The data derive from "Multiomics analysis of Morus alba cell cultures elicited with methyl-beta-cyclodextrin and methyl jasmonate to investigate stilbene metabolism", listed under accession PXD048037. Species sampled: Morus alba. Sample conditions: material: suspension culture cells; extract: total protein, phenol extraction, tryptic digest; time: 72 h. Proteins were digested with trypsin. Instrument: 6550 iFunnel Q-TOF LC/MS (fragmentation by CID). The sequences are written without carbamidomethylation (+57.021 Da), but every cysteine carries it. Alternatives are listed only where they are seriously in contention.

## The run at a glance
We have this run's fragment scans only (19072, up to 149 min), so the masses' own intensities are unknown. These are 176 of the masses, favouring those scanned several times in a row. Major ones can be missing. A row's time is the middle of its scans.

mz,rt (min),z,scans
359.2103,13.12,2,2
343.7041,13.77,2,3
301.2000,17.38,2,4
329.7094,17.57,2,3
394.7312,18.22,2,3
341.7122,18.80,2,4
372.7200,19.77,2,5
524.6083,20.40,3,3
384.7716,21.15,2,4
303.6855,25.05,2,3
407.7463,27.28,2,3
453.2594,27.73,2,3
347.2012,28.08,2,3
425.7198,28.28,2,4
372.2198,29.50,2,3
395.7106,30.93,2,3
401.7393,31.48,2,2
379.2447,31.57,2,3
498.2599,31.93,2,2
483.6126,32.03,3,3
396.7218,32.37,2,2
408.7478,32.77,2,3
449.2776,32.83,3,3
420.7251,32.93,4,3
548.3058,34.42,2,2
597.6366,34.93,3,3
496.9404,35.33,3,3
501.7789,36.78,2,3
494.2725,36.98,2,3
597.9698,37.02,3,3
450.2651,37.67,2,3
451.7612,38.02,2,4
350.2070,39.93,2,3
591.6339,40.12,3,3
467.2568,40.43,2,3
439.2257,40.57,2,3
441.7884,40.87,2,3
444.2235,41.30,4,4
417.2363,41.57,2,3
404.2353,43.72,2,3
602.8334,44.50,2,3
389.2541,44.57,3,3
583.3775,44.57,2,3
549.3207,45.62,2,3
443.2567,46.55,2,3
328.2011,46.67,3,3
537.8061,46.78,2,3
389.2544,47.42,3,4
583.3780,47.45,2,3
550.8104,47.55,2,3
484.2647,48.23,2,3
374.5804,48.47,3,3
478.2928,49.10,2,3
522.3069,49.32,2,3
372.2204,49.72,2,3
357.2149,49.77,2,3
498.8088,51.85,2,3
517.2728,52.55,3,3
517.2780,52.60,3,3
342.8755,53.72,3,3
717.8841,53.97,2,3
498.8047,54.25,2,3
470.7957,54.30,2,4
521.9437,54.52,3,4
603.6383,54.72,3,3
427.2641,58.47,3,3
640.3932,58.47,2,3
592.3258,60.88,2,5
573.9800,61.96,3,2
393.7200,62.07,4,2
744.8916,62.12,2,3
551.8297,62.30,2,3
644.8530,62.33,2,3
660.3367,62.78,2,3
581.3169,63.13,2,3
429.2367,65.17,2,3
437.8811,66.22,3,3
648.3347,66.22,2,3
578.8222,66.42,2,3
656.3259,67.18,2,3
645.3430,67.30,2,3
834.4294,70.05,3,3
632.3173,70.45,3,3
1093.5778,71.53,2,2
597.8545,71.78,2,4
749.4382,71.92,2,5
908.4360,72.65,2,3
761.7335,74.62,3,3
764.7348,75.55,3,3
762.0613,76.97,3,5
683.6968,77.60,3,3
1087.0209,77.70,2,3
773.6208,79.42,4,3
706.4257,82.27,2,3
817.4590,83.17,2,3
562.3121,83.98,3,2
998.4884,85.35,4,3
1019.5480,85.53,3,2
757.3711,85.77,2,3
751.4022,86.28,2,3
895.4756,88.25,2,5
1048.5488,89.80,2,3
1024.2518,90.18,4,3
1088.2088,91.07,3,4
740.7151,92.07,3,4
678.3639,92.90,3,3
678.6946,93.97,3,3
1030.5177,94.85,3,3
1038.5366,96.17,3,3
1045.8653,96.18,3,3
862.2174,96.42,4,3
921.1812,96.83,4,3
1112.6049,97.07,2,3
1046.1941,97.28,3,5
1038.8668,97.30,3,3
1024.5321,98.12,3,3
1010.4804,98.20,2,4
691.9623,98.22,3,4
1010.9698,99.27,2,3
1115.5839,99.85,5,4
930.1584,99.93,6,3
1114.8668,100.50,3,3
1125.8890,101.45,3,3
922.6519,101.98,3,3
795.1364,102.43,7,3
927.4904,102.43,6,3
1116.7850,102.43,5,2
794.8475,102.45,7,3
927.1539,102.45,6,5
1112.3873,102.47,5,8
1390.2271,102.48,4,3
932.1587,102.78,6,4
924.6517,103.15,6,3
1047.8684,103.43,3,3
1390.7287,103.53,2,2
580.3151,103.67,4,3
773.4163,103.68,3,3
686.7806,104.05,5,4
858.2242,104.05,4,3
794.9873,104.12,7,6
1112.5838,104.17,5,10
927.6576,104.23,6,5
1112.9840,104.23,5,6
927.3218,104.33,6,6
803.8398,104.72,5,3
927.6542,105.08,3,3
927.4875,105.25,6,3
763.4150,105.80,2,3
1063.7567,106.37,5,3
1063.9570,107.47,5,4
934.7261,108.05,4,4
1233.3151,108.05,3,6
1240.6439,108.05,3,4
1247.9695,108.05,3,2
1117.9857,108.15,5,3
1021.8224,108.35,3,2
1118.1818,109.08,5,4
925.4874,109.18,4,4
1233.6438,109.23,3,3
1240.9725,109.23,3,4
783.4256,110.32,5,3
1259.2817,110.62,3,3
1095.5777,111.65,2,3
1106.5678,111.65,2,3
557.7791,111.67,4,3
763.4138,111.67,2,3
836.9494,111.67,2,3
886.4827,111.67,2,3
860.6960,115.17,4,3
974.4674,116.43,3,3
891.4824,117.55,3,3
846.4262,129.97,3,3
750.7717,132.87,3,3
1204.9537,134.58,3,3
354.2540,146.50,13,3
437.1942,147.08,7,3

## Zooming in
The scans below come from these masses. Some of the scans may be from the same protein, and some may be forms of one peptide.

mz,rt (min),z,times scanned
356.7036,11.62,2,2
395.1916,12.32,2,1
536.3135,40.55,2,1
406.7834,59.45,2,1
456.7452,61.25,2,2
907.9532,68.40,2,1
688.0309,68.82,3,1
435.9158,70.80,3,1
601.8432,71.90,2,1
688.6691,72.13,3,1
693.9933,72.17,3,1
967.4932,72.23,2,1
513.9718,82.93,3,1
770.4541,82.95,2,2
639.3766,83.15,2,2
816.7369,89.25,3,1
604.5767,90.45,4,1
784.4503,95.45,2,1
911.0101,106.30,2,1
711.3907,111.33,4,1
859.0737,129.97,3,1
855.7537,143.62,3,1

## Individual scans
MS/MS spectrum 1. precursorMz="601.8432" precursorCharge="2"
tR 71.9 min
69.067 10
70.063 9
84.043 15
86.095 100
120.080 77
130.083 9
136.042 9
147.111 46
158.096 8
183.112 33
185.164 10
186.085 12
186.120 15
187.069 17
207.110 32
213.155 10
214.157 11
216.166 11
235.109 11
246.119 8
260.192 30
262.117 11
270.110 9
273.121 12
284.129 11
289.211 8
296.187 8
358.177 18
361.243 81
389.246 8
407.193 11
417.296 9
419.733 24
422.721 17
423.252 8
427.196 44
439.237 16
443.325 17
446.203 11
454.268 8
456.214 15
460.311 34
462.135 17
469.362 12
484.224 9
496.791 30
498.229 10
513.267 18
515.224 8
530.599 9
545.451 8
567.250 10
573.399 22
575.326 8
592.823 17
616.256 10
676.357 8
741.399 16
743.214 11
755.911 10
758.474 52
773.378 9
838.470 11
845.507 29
Best match: [-17.0265]-QVFSGQIVTLK
Est. probability: 0.99
What each peak is:
- 86.095: immonium L/I
- 361.243: y3
- 120.080: immonium F
- 758.474: y7
- 147.111: y1
- 427.196: b4-H2O
- 460.311: y4
- 183.112: a2
- 207.110: int. FS-CO
- 496.791: y9++
- 260.192: y2
- 845.507: y8
- 573.399: y5
- 358.177: b3
- 84.043: a1
- 186.085: int. GQ
- 273.121: int. SGQ
- 235.109: int. FS
- 484.224: b5-H2O
- 423.252: y8++

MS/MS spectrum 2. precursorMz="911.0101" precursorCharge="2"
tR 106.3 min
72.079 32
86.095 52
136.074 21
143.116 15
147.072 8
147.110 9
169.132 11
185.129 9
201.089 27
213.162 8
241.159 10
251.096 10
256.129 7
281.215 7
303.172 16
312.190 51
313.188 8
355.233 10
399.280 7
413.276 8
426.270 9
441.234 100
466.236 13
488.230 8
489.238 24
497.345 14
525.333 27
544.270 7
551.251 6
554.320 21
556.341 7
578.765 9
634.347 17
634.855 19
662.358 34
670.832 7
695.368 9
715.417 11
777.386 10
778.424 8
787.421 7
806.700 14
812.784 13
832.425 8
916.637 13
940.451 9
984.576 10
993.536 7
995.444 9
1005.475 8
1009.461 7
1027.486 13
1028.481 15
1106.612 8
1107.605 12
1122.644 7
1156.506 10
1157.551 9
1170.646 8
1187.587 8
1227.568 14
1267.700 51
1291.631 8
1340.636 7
Best match: [+27.9949]-LVAELPEGGVLLLENAR
Est. probability: 0.90
What each peak is:
- 441.234: b4
- 86.095: immonium L/I
- 1267.700: y12
- 312.190: b3
- 72.079: immonium V
- 201.089: int. AE
- 489.238: y4
- 554.320: b5
- 634.855: y12++ isotope
- 634.347: y12++
- 715.417: y6
- 984.576: y9
- 241.159: b2
- 1106.612: b11
- 1170.646: y11
- 213.162: a2
- 993.536: b10

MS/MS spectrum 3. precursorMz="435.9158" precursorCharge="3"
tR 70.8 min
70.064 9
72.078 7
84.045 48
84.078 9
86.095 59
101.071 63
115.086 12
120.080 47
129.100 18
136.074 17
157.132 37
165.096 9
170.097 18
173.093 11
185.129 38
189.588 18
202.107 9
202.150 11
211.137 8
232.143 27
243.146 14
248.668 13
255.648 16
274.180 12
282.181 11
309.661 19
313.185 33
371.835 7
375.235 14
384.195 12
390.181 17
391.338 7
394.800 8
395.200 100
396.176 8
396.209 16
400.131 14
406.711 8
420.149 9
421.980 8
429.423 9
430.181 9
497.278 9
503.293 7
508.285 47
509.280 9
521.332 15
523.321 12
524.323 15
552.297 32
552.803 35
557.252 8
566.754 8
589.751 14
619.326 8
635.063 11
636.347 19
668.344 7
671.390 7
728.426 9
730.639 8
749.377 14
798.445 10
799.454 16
Best match: ALQPIFQIYGR
Est. probability: 0.99
What each peak is:
- 395.200: y3
- 101.071: immonium Q
- 86.095: immonium L/I
- 84.045: immonium Q-NH3
- 508.285: y4
- 120.080: immonium F
- 185.129: b2
- 157.132: a2
- 552.803: y9-NH3++
- 313.185: b3
- 232.143: y2
- 636.347: y5
- 189.588: y3-NH3++
- 136.074: immonium Y
- 523.321: b5
- 798.445: b7
- 70.064: immonium P
- 497.278: y8++
- 619.326: y5-NH3

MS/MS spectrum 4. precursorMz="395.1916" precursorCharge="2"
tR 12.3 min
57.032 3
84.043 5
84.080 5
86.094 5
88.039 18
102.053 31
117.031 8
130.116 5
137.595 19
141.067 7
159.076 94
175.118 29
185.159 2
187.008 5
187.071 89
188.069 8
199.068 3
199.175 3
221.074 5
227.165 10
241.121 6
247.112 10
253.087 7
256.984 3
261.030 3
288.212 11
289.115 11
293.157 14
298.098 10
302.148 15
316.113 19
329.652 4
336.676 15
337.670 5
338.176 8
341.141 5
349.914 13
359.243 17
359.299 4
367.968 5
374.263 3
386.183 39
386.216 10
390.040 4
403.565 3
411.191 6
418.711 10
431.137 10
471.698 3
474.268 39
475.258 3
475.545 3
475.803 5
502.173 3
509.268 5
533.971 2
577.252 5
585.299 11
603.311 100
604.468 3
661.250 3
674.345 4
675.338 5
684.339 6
Best match: DAEDAIR
Est. probability: 0.99
What each peak is:
- 603.311: y5
- 159.076: a2
- 187.071: b2
- 474.268: y4
- 386.183: p-H2O++
- 102.053: immonium E
- 175.118: y1
- 316.113: b3
- 88.039: a1
- 359.243: y3
- 293.157: y5-H2O++
- 585.299: y5-H2O
- 431.137: b4
- 298.098: b3-H2O
- 86.094: immonium L/I
- 674.345: y6
- 502.173: b5

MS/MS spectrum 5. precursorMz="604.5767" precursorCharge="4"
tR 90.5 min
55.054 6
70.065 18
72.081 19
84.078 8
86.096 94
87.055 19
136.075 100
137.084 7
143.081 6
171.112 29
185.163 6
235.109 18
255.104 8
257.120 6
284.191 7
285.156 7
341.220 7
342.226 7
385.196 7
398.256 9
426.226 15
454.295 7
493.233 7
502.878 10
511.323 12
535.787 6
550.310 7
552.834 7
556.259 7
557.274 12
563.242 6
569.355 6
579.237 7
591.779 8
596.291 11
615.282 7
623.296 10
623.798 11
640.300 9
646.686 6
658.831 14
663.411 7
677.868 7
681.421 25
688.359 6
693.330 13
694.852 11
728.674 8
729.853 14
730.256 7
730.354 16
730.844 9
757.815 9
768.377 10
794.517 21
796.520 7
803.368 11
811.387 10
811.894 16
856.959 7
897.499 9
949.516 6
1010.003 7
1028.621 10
Best match: IGIIGGIGLYAAANSLYNVEGGHR
Est. probability: 0.99
What each peak is:
- 136.075: immonium Y
- 86.096: immonium L/I
- 171.112: b2
- 681.421: b8
- 794.517: b9
- 87.055: immonium N
- 72.081: immonium V
- 235.109: int. YA
- 730.354: y14++ isotope
- 811.894: y15++ isotope
- 426.226: y4
- 658.831: y12++
- 729.853: y14++
- 511.323: b6
- 557.274: y10-H2O++
- 623.798: y11++ isotope
- 623.296: y11++
- 768.377: y7
- 1028.621: b11
- 811.387: y15++
- 663.411: b8-H2O
- 285.156: int. GGIG
- 454.295: b5
- 1010.003: y20++
- 341.220: int. GIIG
- 143.081: int. AA

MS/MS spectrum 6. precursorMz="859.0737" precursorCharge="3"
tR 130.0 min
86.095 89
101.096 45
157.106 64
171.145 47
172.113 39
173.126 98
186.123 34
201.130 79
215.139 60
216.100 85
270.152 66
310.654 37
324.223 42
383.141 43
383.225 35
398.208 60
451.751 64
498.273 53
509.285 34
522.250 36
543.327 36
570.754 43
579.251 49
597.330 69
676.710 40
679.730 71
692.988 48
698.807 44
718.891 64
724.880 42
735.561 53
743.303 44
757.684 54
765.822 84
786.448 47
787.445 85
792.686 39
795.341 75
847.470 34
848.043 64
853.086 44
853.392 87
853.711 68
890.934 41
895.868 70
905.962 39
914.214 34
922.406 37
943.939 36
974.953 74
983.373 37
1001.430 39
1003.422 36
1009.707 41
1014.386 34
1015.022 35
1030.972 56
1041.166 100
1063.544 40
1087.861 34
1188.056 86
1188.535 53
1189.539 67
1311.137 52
Best match: no peptide assigned

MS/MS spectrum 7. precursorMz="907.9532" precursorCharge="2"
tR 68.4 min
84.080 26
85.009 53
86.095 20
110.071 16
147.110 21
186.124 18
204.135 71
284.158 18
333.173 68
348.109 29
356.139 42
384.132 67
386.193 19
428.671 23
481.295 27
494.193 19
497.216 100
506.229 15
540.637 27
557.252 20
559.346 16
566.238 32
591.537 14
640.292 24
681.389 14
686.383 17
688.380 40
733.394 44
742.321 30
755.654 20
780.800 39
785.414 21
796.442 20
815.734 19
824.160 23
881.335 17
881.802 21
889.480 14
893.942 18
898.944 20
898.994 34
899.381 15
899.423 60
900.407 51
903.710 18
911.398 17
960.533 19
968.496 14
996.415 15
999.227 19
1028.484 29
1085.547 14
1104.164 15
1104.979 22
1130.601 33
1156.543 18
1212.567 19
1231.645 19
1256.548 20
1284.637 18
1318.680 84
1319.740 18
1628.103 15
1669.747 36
Best match: [+27.9949]-MSHISTGGGASLELLEGK
Est. probability: 0.45
Lower-ranked matches: MS[+27.9949]HISTGGGASLELLEGK (0.30)
What each peak is under the best match:
- 497.216: b4
- 1318.680: y14
- 204.135: y2
- 333.173: y3
- 384.132: b3
- 899.423: p-NH3++
- 356.139: a3
- 688.380: y6
- 1130.601: y12
- 566.238: b5-H2O
- 742.321: b7
- 84.080: immonium K-NH3
- 86.095: immonium L/I
- 1256.548: b13
- 898.944: p-H2O++
- 1231.645: y13
- 186.124: y2-H2O
- 559.346: y5
- 110.071: immonium H
- 996.415: b11-H2O

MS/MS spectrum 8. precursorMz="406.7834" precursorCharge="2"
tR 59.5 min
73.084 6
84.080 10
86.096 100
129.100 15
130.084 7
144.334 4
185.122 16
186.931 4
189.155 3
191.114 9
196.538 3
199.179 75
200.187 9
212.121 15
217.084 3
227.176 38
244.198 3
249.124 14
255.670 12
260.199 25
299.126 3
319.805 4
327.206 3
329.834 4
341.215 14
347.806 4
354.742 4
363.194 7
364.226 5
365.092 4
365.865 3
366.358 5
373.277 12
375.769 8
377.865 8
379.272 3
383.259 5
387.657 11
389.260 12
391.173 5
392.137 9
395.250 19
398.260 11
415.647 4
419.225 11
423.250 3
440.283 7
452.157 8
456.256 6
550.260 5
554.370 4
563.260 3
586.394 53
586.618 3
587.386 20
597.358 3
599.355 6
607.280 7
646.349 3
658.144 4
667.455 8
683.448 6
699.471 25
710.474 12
Best match: unknown

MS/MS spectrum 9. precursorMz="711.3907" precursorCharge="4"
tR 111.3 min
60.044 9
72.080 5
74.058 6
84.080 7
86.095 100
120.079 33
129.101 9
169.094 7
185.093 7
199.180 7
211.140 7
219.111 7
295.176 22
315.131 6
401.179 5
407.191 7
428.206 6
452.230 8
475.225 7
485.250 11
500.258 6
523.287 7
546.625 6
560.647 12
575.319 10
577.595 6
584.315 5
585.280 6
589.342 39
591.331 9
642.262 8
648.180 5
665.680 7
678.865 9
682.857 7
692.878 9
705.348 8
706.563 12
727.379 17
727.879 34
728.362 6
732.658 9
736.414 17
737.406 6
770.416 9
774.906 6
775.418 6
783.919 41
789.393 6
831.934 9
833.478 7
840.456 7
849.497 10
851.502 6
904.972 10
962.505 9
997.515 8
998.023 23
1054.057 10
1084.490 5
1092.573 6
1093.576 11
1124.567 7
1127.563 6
Best match: GKPSNHTIYGVDLAILAGDALFPLGFR
Est. probability: 0.90
What each peak is:
- 86.095: immonium L/I
- 783.919: b15++
- 589.342: y5
- 120.079: immonium F
- 295.176: y5++
- 727.379: b14++
- 736.414: y6
- 560.647: b16+++
- 485.250: b14+++
- 849.497: y7
- 1054.057: b21++
- 831.934: b16-NH3++
- 60.044: immonium S
- 997.515: b20++
- 682.857: b13-H2O++
- 840.456: b16++
- 185.093: int. PS
- 84.080: immonium K-NH3
- 315.131: int. AGDA
- 774.906: b15-H2O++
- 1092.573: y10
- 72.080: immonium V
- 584.315: b17+++

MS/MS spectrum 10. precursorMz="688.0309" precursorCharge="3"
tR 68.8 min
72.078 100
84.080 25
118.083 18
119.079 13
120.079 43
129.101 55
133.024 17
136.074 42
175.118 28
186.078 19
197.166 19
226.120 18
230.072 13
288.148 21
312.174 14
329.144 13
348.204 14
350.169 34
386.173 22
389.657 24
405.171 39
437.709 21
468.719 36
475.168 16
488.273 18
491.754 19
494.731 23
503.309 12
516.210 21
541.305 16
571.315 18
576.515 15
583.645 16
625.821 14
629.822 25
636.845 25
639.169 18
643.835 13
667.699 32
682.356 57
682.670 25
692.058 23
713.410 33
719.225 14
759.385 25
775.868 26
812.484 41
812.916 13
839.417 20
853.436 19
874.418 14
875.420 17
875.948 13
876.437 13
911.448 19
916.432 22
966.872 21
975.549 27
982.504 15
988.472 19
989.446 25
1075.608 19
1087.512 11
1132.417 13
Best match: KLASLAEVYVNDAFGTAHR
Est. probability: 0.90
Lower-ranked matches: KLASLADLYVNDAFGTAHR (0.05)
What each peak is under the best match:
- 72.078: immonium V
- 682.356: p-NH3+++
- 120.079: immonium F
- 136.074: immonium Y
- 812.484: b8
- 713.410: b7
- 175.118: y1
- 975.549: b9
- 759.385: y7
- 84.080: immonium K-NH3
- 494.731: y9++
- 437.709: y8++
- 988.472: y9
- 488.273: b9++
- 875.420: y16++
- 312.174: y2
- 874.418: y8
- 348.204: b7-H2O++
- 329.144: int. VND
- 643.835: b12-NH3++
- 875.948: b17++
- 1087.512: y10

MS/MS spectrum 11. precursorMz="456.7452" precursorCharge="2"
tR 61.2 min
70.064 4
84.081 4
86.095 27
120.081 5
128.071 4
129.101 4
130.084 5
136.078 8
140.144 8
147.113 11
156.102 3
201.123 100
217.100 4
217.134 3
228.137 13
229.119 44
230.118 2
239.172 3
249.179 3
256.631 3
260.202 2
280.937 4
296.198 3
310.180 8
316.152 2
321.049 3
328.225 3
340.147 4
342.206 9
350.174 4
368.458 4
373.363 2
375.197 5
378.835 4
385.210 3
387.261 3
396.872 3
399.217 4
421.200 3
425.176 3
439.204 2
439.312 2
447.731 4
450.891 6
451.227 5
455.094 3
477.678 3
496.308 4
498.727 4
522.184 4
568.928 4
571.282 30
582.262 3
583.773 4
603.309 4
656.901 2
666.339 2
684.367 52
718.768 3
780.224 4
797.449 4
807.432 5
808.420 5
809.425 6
Best match: DLLNFYK
Est. probability: 0.95
What each peak is:
- 201.123: a2
- 684.367: y5
- 229.119: b2
- 571.282: y4
- 86.095: immonium L/I
- 147.113: y1
- 342.206: b3
- 136.078: immonium Y
- 310.180: y2
- 120.081: immonium F
- 130.084: y1-NH3
- 797.449: y6
- 84.081: immonium K-NH3
- 447.731: p-H2O++
- 129.101: y1-H2O
- 603.309: b5

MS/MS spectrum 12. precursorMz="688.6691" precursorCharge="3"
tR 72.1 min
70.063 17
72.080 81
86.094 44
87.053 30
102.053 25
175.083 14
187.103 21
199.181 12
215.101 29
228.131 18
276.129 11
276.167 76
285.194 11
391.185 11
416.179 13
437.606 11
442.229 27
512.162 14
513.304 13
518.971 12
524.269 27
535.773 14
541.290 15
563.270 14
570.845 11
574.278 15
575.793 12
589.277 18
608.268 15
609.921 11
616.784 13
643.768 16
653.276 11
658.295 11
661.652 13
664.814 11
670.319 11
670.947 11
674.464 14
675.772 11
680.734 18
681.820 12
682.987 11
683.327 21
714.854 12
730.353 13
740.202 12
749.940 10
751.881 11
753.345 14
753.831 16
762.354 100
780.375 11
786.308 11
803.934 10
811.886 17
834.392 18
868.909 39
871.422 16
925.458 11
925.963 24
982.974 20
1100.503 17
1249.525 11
Best match: VDLNVPLDDNLNITDDTR, carrying a sodium ion in place of a proton (+21.982 Da) at an undetermined site
Est. probability: 0.40
What each peak is:
- 762.354: y13++
- 72.080: immonium V
- 276.167: y2
- 86.094: immonium L/I
- 868.909: y15++
- 215.101: b2
- 442.229: b4
- 524.269: b5-NH3
- 925.963: y16++ isotope
- 683.327: p-NH3+++ isotope
- 982.974: y17++
- 834.392: y7
- 70.063: immonium P
- 1100.503: b10-NH3
- 811.886: y14++
- 753.831: y13-NH3++
- 871.422: b8-NH3
- 541.290: b5
- 753.345: y13-H2O++
- 513.304: a5
- 925.458: y16++
- 682.987: p-NH3+++

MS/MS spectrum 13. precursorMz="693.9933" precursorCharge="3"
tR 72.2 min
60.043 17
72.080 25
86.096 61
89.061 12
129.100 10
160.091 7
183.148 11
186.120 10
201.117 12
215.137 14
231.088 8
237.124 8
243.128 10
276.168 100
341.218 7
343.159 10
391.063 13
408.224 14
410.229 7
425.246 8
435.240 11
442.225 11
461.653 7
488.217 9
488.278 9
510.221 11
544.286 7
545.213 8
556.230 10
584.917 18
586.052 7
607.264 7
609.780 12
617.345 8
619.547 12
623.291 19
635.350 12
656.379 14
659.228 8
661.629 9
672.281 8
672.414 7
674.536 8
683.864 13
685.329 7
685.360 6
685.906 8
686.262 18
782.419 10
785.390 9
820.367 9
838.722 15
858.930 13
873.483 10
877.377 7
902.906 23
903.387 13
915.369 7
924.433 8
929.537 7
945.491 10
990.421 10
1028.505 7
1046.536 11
Best match: VDLNVPLDDNLNITDDTR + a calcium ion in place of two protons (+37.947 Da) (site open)
Est. probability: 0.30
What each peak is:
- 276.168: y2
- 86.096: immonium L/I
- 72.080: immonium V
- 442.225: b4
- 343.159: int. DLN
- 488.217: y4-H2O
- 924.433: y16-H2O++
- 607.264: y5
- 341.218: int. LNI

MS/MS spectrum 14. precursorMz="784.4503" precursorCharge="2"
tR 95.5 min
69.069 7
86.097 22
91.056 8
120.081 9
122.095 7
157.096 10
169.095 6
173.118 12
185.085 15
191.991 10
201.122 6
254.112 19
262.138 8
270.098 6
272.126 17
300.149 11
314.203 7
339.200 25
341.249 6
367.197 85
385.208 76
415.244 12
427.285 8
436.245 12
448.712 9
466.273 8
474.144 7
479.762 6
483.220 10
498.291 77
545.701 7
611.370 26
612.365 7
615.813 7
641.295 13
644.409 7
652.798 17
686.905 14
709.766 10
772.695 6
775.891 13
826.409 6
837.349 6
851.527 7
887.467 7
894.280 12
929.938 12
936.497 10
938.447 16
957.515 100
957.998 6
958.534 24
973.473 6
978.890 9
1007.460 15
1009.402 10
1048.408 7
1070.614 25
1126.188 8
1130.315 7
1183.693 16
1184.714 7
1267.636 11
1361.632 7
Best match: [+27.9949]-GVSILLPTDVVIADK
Est. probability: 0.70
Lower-ranked matches: GVS[+27.9949]ILLPTDVVIADK (0.20)
What each peak is under the best match:
- 957.515: y9
- 367.197: b4-H2O
- 498.291: b5
- 385.208: b4
- 611.370: b6
- 1070.614: y10
- 86.097: immonium L/I
- 254.112: b3-H2O
- 272.126: b3
- 1183.693: y11
- 157.096: a2
- 262.138: y2
- 644.409: y6
- 201.122: int. SI

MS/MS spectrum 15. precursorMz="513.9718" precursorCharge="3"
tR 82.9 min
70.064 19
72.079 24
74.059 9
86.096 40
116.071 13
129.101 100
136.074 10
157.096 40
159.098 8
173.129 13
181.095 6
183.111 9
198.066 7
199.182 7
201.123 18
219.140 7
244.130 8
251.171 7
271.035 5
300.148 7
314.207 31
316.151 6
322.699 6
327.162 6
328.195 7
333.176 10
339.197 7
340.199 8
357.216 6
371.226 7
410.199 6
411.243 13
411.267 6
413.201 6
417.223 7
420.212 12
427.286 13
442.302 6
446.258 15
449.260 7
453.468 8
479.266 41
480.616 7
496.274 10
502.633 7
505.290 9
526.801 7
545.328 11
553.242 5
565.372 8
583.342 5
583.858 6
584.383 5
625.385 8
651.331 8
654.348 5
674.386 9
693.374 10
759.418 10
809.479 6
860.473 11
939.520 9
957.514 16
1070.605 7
Best match: GVSILLPTDVVIADK
Est. probability: 0.99
What each peak is:
- 129.101: a2
- 479.266: y9++
- 86.096: immonium L/I
- 157.096: b2
- 314.207: int. SIL
- 72.079: immonium V
- 70.064: immonium P
- 201.123: int. SI
- 957.514: y9
- 446.258: y4
- 173.129: int. SI-CO
- 545.328: y5
- 860.473: y8
- 333.176: y3
- 759.418: y7
- 183.111: int. SI-H2O
- 939.520: y9-H2O
- 74.059: y1++
- 244.130: b3
- 565.372: b6-H2O
- 1070.605: y10
- 339.197: b4-H2O
- 526.801: y10-H2O++
- 316.151: y3-NH3
- 357.216: b4
- 322.699: y6++
- 413.201: int. PTDV
- 583.342: y11-H2O++

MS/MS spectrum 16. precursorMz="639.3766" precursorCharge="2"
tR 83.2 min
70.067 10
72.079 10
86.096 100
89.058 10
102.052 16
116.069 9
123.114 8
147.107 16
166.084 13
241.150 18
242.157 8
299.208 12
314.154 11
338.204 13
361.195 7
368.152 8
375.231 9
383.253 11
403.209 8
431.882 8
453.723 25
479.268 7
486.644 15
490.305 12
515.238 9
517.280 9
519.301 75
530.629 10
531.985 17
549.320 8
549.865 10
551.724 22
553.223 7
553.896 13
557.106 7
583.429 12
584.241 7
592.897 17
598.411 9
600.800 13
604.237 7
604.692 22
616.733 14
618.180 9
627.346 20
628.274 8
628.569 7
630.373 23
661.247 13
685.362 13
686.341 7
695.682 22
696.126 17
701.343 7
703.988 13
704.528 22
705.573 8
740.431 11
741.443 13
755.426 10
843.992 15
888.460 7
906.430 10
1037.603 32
Best match: unknown

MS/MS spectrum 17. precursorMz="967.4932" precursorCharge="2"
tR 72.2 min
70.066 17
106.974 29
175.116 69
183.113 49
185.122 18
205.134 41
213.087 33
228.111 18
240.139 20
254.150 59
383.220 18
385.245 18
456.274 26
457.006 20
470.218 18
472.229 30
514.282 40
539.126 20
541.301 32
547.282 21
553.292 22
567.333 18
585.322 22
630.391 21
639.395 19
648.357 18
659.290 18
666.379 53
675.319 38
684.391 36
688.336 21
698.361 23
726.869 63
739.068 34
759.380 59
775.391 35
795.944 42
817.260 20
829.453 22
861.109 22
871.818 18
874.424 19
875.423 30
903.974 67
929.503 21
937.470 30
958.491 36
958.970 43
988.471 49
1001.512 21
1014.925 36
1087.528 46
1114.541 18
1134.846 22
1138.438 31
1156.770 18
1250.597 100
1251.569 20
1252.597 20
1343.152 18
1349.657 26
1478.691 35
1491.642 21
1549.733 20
Compared with scan 10, the neutral mass is about 128.10 Da lighter. Recurring here: scan 10's y1, y7, y8, y9, y10 and y16++. Moved by the same mass: that scan's b7 to 585.322 (b6 here), b8 to 684.391 (b7 here).
Best match: LASLAEVYVNDAFGTAHR
Est. probability: 0.99
What each peak is:
- 1250.597: y11
- 175.116: y1
- 254.150: b3-H2O
- 759.380: y7
- 666.379: b7-H2O
- 988.471: y9
- 1087.528: y10
- 958.970: p-NH3++
- 684.391: b7
- 958.491: p-H2O++
- 1478.691: y13
- 875.423: y16++
- 456.274: b5
- 1349.657: y12
- 585.322: b6
- 829.453: b8-H2O
- 1549.733: y14
- 874.424: y8
- 383.220: y3
- 385.245: b4

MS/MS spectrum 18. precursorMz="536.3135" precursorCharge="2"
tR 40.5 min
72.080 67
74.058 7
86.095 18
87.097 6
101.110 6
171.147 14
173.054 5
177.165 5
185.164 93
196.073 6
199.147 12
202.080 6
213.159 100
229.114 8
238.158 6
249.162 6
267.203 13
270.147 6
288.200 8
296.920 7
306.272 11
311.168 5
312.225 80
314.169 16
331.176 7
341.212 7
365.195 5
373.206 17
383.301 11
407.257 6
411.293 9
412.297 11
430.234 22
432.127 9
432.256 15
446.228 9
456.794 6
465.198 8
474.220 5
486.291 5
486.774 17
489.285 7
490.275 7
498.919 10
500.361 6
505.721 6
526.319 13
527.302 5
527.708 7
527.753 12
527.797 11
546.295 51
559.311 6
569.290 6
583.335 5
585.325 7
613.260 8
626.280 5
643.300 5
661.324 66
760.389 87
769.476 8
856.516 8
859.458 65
Best match: VLVVDGGGSLR
Est. probability: 0.99
What each peak is:
- 213.159: b2
- 185.164: a2
- 760.389: y8
- 312.225: b3
- 72.080: immonium V
- 661.324: y7
- 859.458: y9
- 546.295: y6
- 430.234: y9++
- 86.095: immonium L/I
- 486.774: y10++
- 314.169: int. VVD
- 432.256: y4
- 526.319: b5
- 383.301: a4
- 527.797: p-NH3++
- 411.293: b4
- 288.200: y2
- 202.080: int. GGS
- 583.335: b6
- 527.302: p-H2O++
- 173.054: int. DG

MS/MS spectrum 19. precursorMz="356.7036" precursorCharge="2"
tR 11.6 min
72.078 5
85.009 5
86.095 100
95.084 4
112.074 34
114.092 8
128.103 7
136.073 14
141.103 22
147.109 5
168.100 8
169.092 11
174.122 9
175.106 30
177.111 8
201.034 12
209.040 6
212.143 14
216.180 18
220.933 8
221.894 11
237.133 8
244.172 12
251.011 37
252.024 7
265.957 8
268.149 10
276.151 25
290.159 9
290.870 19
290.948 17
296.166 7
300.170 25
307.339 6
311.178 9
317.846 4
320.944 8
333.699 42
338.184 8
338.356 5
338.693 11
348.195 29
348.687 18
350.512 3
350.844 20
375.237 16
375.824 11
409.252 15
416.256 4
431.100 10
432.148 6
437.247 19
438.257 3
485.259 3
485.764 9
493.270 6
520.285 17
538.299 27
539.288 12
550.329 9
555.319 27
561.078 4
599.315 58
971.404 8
Best match: no peptide assigned

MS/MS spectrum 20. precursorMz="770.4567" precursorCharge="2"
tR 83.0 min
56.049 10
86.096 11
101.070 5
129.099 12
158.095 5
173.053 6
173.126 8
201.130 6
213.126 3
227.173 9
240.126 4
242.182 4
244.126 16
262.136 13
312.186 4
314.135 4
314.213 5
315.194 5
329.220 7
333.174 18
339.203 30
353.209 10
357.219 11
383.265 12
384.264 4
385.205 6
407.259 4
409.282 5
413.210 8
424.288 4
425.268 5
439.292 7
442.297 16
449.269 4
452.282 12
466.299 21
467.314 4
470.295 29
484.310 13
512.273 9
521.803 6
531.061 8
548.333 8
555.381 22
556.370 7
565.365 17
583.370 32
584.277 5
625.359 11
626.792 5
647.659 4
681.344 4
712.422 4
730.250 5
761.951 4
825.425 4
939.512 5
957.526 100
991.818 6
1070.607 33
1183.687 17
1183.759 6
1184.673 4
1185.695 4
Same neutral mass as scan 15, in a different charge state and at about the same time. The peaks in common include scan 15's b3, b4, y3, y9 and y10.
Best match: GVSILLPTDVVIADK
Est. probability: 0.90
What each peak is:
- 957.526: y9
- 1070.607: y10
- 583.370: b6
- 339.203: b4-H2O
- 470.295: b5
- 555.381: a6
- 333.174: y3
- 1183.687: y11
- 565.365: b6-H2O
- 442.297: a5
- 244.126: b3
- 262.136: y2
- 129.099: a2
- 452.282: b5-H2O
- 383.265: int. VVIA
- 357.219: b4
- 86.096: immonium L/I
- 227.173: int. IL
- 939.512: y9-H2O
- 314.135: int. PTD
- 761.951: p-NH3++

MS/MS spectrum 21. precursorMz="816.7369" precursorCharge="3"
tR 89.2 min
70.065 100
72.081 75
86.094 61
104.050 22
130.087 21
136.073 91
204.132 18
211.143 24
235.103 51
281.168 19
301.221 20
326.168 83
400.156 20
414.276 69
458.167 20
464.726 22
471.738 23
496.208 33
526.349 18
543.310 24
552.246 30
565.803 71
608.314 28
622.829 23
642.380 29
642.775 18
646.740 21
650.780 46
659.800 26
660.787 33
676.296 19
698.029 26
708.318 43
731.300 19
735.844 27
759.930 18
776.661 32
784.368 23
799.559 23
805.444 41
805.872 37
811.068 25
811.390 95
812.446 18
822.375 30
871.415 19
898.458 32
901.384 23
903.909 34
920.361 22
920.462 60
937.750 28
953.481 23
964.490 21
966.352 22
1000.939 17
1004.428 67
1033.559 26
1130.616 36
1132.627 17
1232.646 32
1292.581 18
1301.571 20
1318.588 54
Best match: AYLDCHLMVTNPLDYVEPLGK
Est. probability: 0.99
What each peak is:
- 70.065: immonium P
- 136.073: immonium Y
- 326.168: int. PLD
- 72.081: immonium V
- 565.803: y10++
- 414.276: y4
- 1004.428: b8
- 86.094: immonium L/I
- 920.462: y8
- 1318.588: b11
- 708.318: b12++
- 805.444: y7
- 1130.616: y10
- 903.909: b15++
- 822.375: b14++
- 552.246: b9++
- 642.380: y6
- 659.800: b11++
- 1033.559: y9
- 811.068: p-NH3+++
- 211.143: int. PL
- 543.310: y5
- 622.829: y11++
- 104.050: immonium M
- 130.087: y1-NH3
- 1301.571: b11-NH3
- 204.132: y2

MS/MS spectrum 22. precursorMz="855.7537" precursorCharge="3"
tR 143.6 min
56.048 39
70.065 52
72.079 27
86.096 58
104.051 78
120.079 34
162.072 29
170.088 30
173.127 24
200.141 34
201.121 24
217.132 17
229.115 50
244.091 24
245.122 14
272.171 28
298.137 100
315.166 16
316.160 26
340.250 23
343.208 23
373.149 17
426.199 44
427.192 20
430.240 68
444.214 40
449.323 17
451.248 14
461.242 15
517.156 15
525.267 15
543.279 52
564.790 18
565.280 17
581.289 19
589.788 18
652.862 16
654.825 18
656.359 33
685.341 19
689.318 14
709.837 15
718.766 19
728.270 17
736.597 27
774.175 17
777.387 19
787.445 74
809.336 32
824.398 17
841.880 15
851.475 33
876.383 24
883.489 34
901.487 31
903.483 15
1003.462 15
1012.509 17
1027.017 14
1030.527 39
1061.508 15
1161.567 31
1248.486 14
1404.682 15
Best match: [+27.9949]-SLSQVLNLMDQFMENPFLSAPR
Est. probability: 0.65
Lower-ranked matches: S[+27.9949]LSQVLNLMDQFMENPFLSAPR (0.10); SLS[+27.9949]QVLNLMDQFMENPFLSAPR (0.10)
What each peak is under the best match:
- 298.137: b3-H2O
- 104.051: immonium M
- 787.445: y7
- 430.240: y4
- 86.096: immonium L/I
- 70.065: immonium P
- 543.279: b5
- 229.115: b2
- 426.199: b4-H2O
- 444.214: b4
- 1030.527: y9
- 883.489: b8
- 120.079: immonium F
- 656.359: b6
- 901.487: y8
- 1161.567: y10
- 272.171: y2
- 72.079: immonium V
- 244.091: int. DQ
- 201.121: a2
- 343.208: y3
- 581.289: y10++
- 654.825: y11++
- 1012.509: y9-H2O
- 315.166: int. SQV
- 1404.682: b12
- 709.837: y12-H2O++
- 841.880: y14++
- 525.267: b5-H2O
- 451.248: y8++

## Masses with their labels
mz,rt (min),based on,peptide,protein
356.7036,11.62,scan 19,unassigned,-
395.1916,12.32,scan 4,DAEDAIR,Pre-mRNA-splicing factor SF2 (W9S4L6)
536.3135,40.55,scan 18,VLVVDGGGSLR,4-hydroxy-4-methyl-2-oxoglutarate aldolase (W9SHH1)
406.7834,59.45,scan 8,unassigned,-
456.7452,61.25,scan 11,DLLNFYK,Elongation factor Tu (W9QVI5)
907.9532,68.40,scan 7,[+27.9949]-MSHISTGGGASLELLEGK (only a guess),"Phosphoglycerate kinase (W9QWX1), if the peptide is right"
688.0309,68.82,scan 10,KLASLAEVYVNDAFGTAHR,Phosphoglycerate kinase (W9QWX1)
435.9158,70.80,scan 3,ALQPIFQIYGR,4-hydroxy-4-methyl-2-oxoglutarate aldolase (W9SHH1)
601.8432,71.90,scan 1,[-17.0265]-QVFSGQIVTLK,4-hydroxy-4-methyl-2-oxoglutarate aldolase (W9SHH1)
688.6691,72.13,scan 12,VDLNVPLDDNLNITDDTR + a sodium ion in place of a proton (+21.982 Da) (site open) (only a guess),"Phosphoglycerate kinase (W9QWX1), if the peptide is right"
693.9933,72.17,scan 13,"VDLNVPLDDNLNITDDTR and a calcium ion in place of two protons (+37.947 Da), position not fixed by the fragments (only a guess)","Phosphoglycerate kinase (W9QWX1), if the peptide is right"
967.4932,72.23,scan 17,LASLAEVYVNDAFGTAHR,Phosphoglycerate kinase (W9QWX1)
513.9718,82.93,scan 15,GVSILLPTDVVIADK,Phosphoglycerate kinase (W9QWX1)
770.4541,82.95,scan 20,GVSILLPTDVVIADK,Phosphoglycerate kinase (W9QWX1)
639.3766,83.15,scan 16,unassigned,-
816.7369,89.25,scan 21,AYLDCHLMVTNPLDYVEPLGK,Ribulose-phosphate 3-epimerase (W9SGF0)
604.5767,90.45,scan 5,IGIIGGIGLYAAANSLYNVEGGHR,Prohibitin (W9R5K3)
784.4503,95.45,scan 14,[+27.9949]-GVSILLPTDVVIADK (site uncertain),Phosphoglycerate kinase (W9QWX1)
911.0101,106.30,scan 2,[+27.9949]-LVAELPEGGVLLLENAR,Phosphoglycerate kinase (W9QWX1)
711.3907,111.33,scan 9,GKPSNHTIYGVDLAILAGDALFPLGFR,Heterodimeric geranylgeranyl pyrophosphate synthase small subunit (W9RIP4)
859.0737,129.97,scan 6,unassigned,-
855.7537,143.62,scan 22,[+27.9949]-SLSQVLNLMDQFMENPFLSAPR (site uncertain),SHSP domain-containing protein (W9T1J8)

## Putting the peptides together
- Scans 1, 3 and 18: 3 peptides of 4-hydroxy-4-methyl-2-oxoglutarate aldolase (L484_015139, W9SHH1, Morus notabilis). These scans cover residues 24-34, 36-46 and 66-76 of its 166 residues.
- Scans 2, 10, 14, 15, 17 and 20: 4 peptides of Phosphoglycerate kinase (L484_003013, W9QWX1, Morus notabilis). These scans cover residues 106-122, 137-155 and 262-276 of its 401 residues. Scans 7, 12 and 13 may belong here too.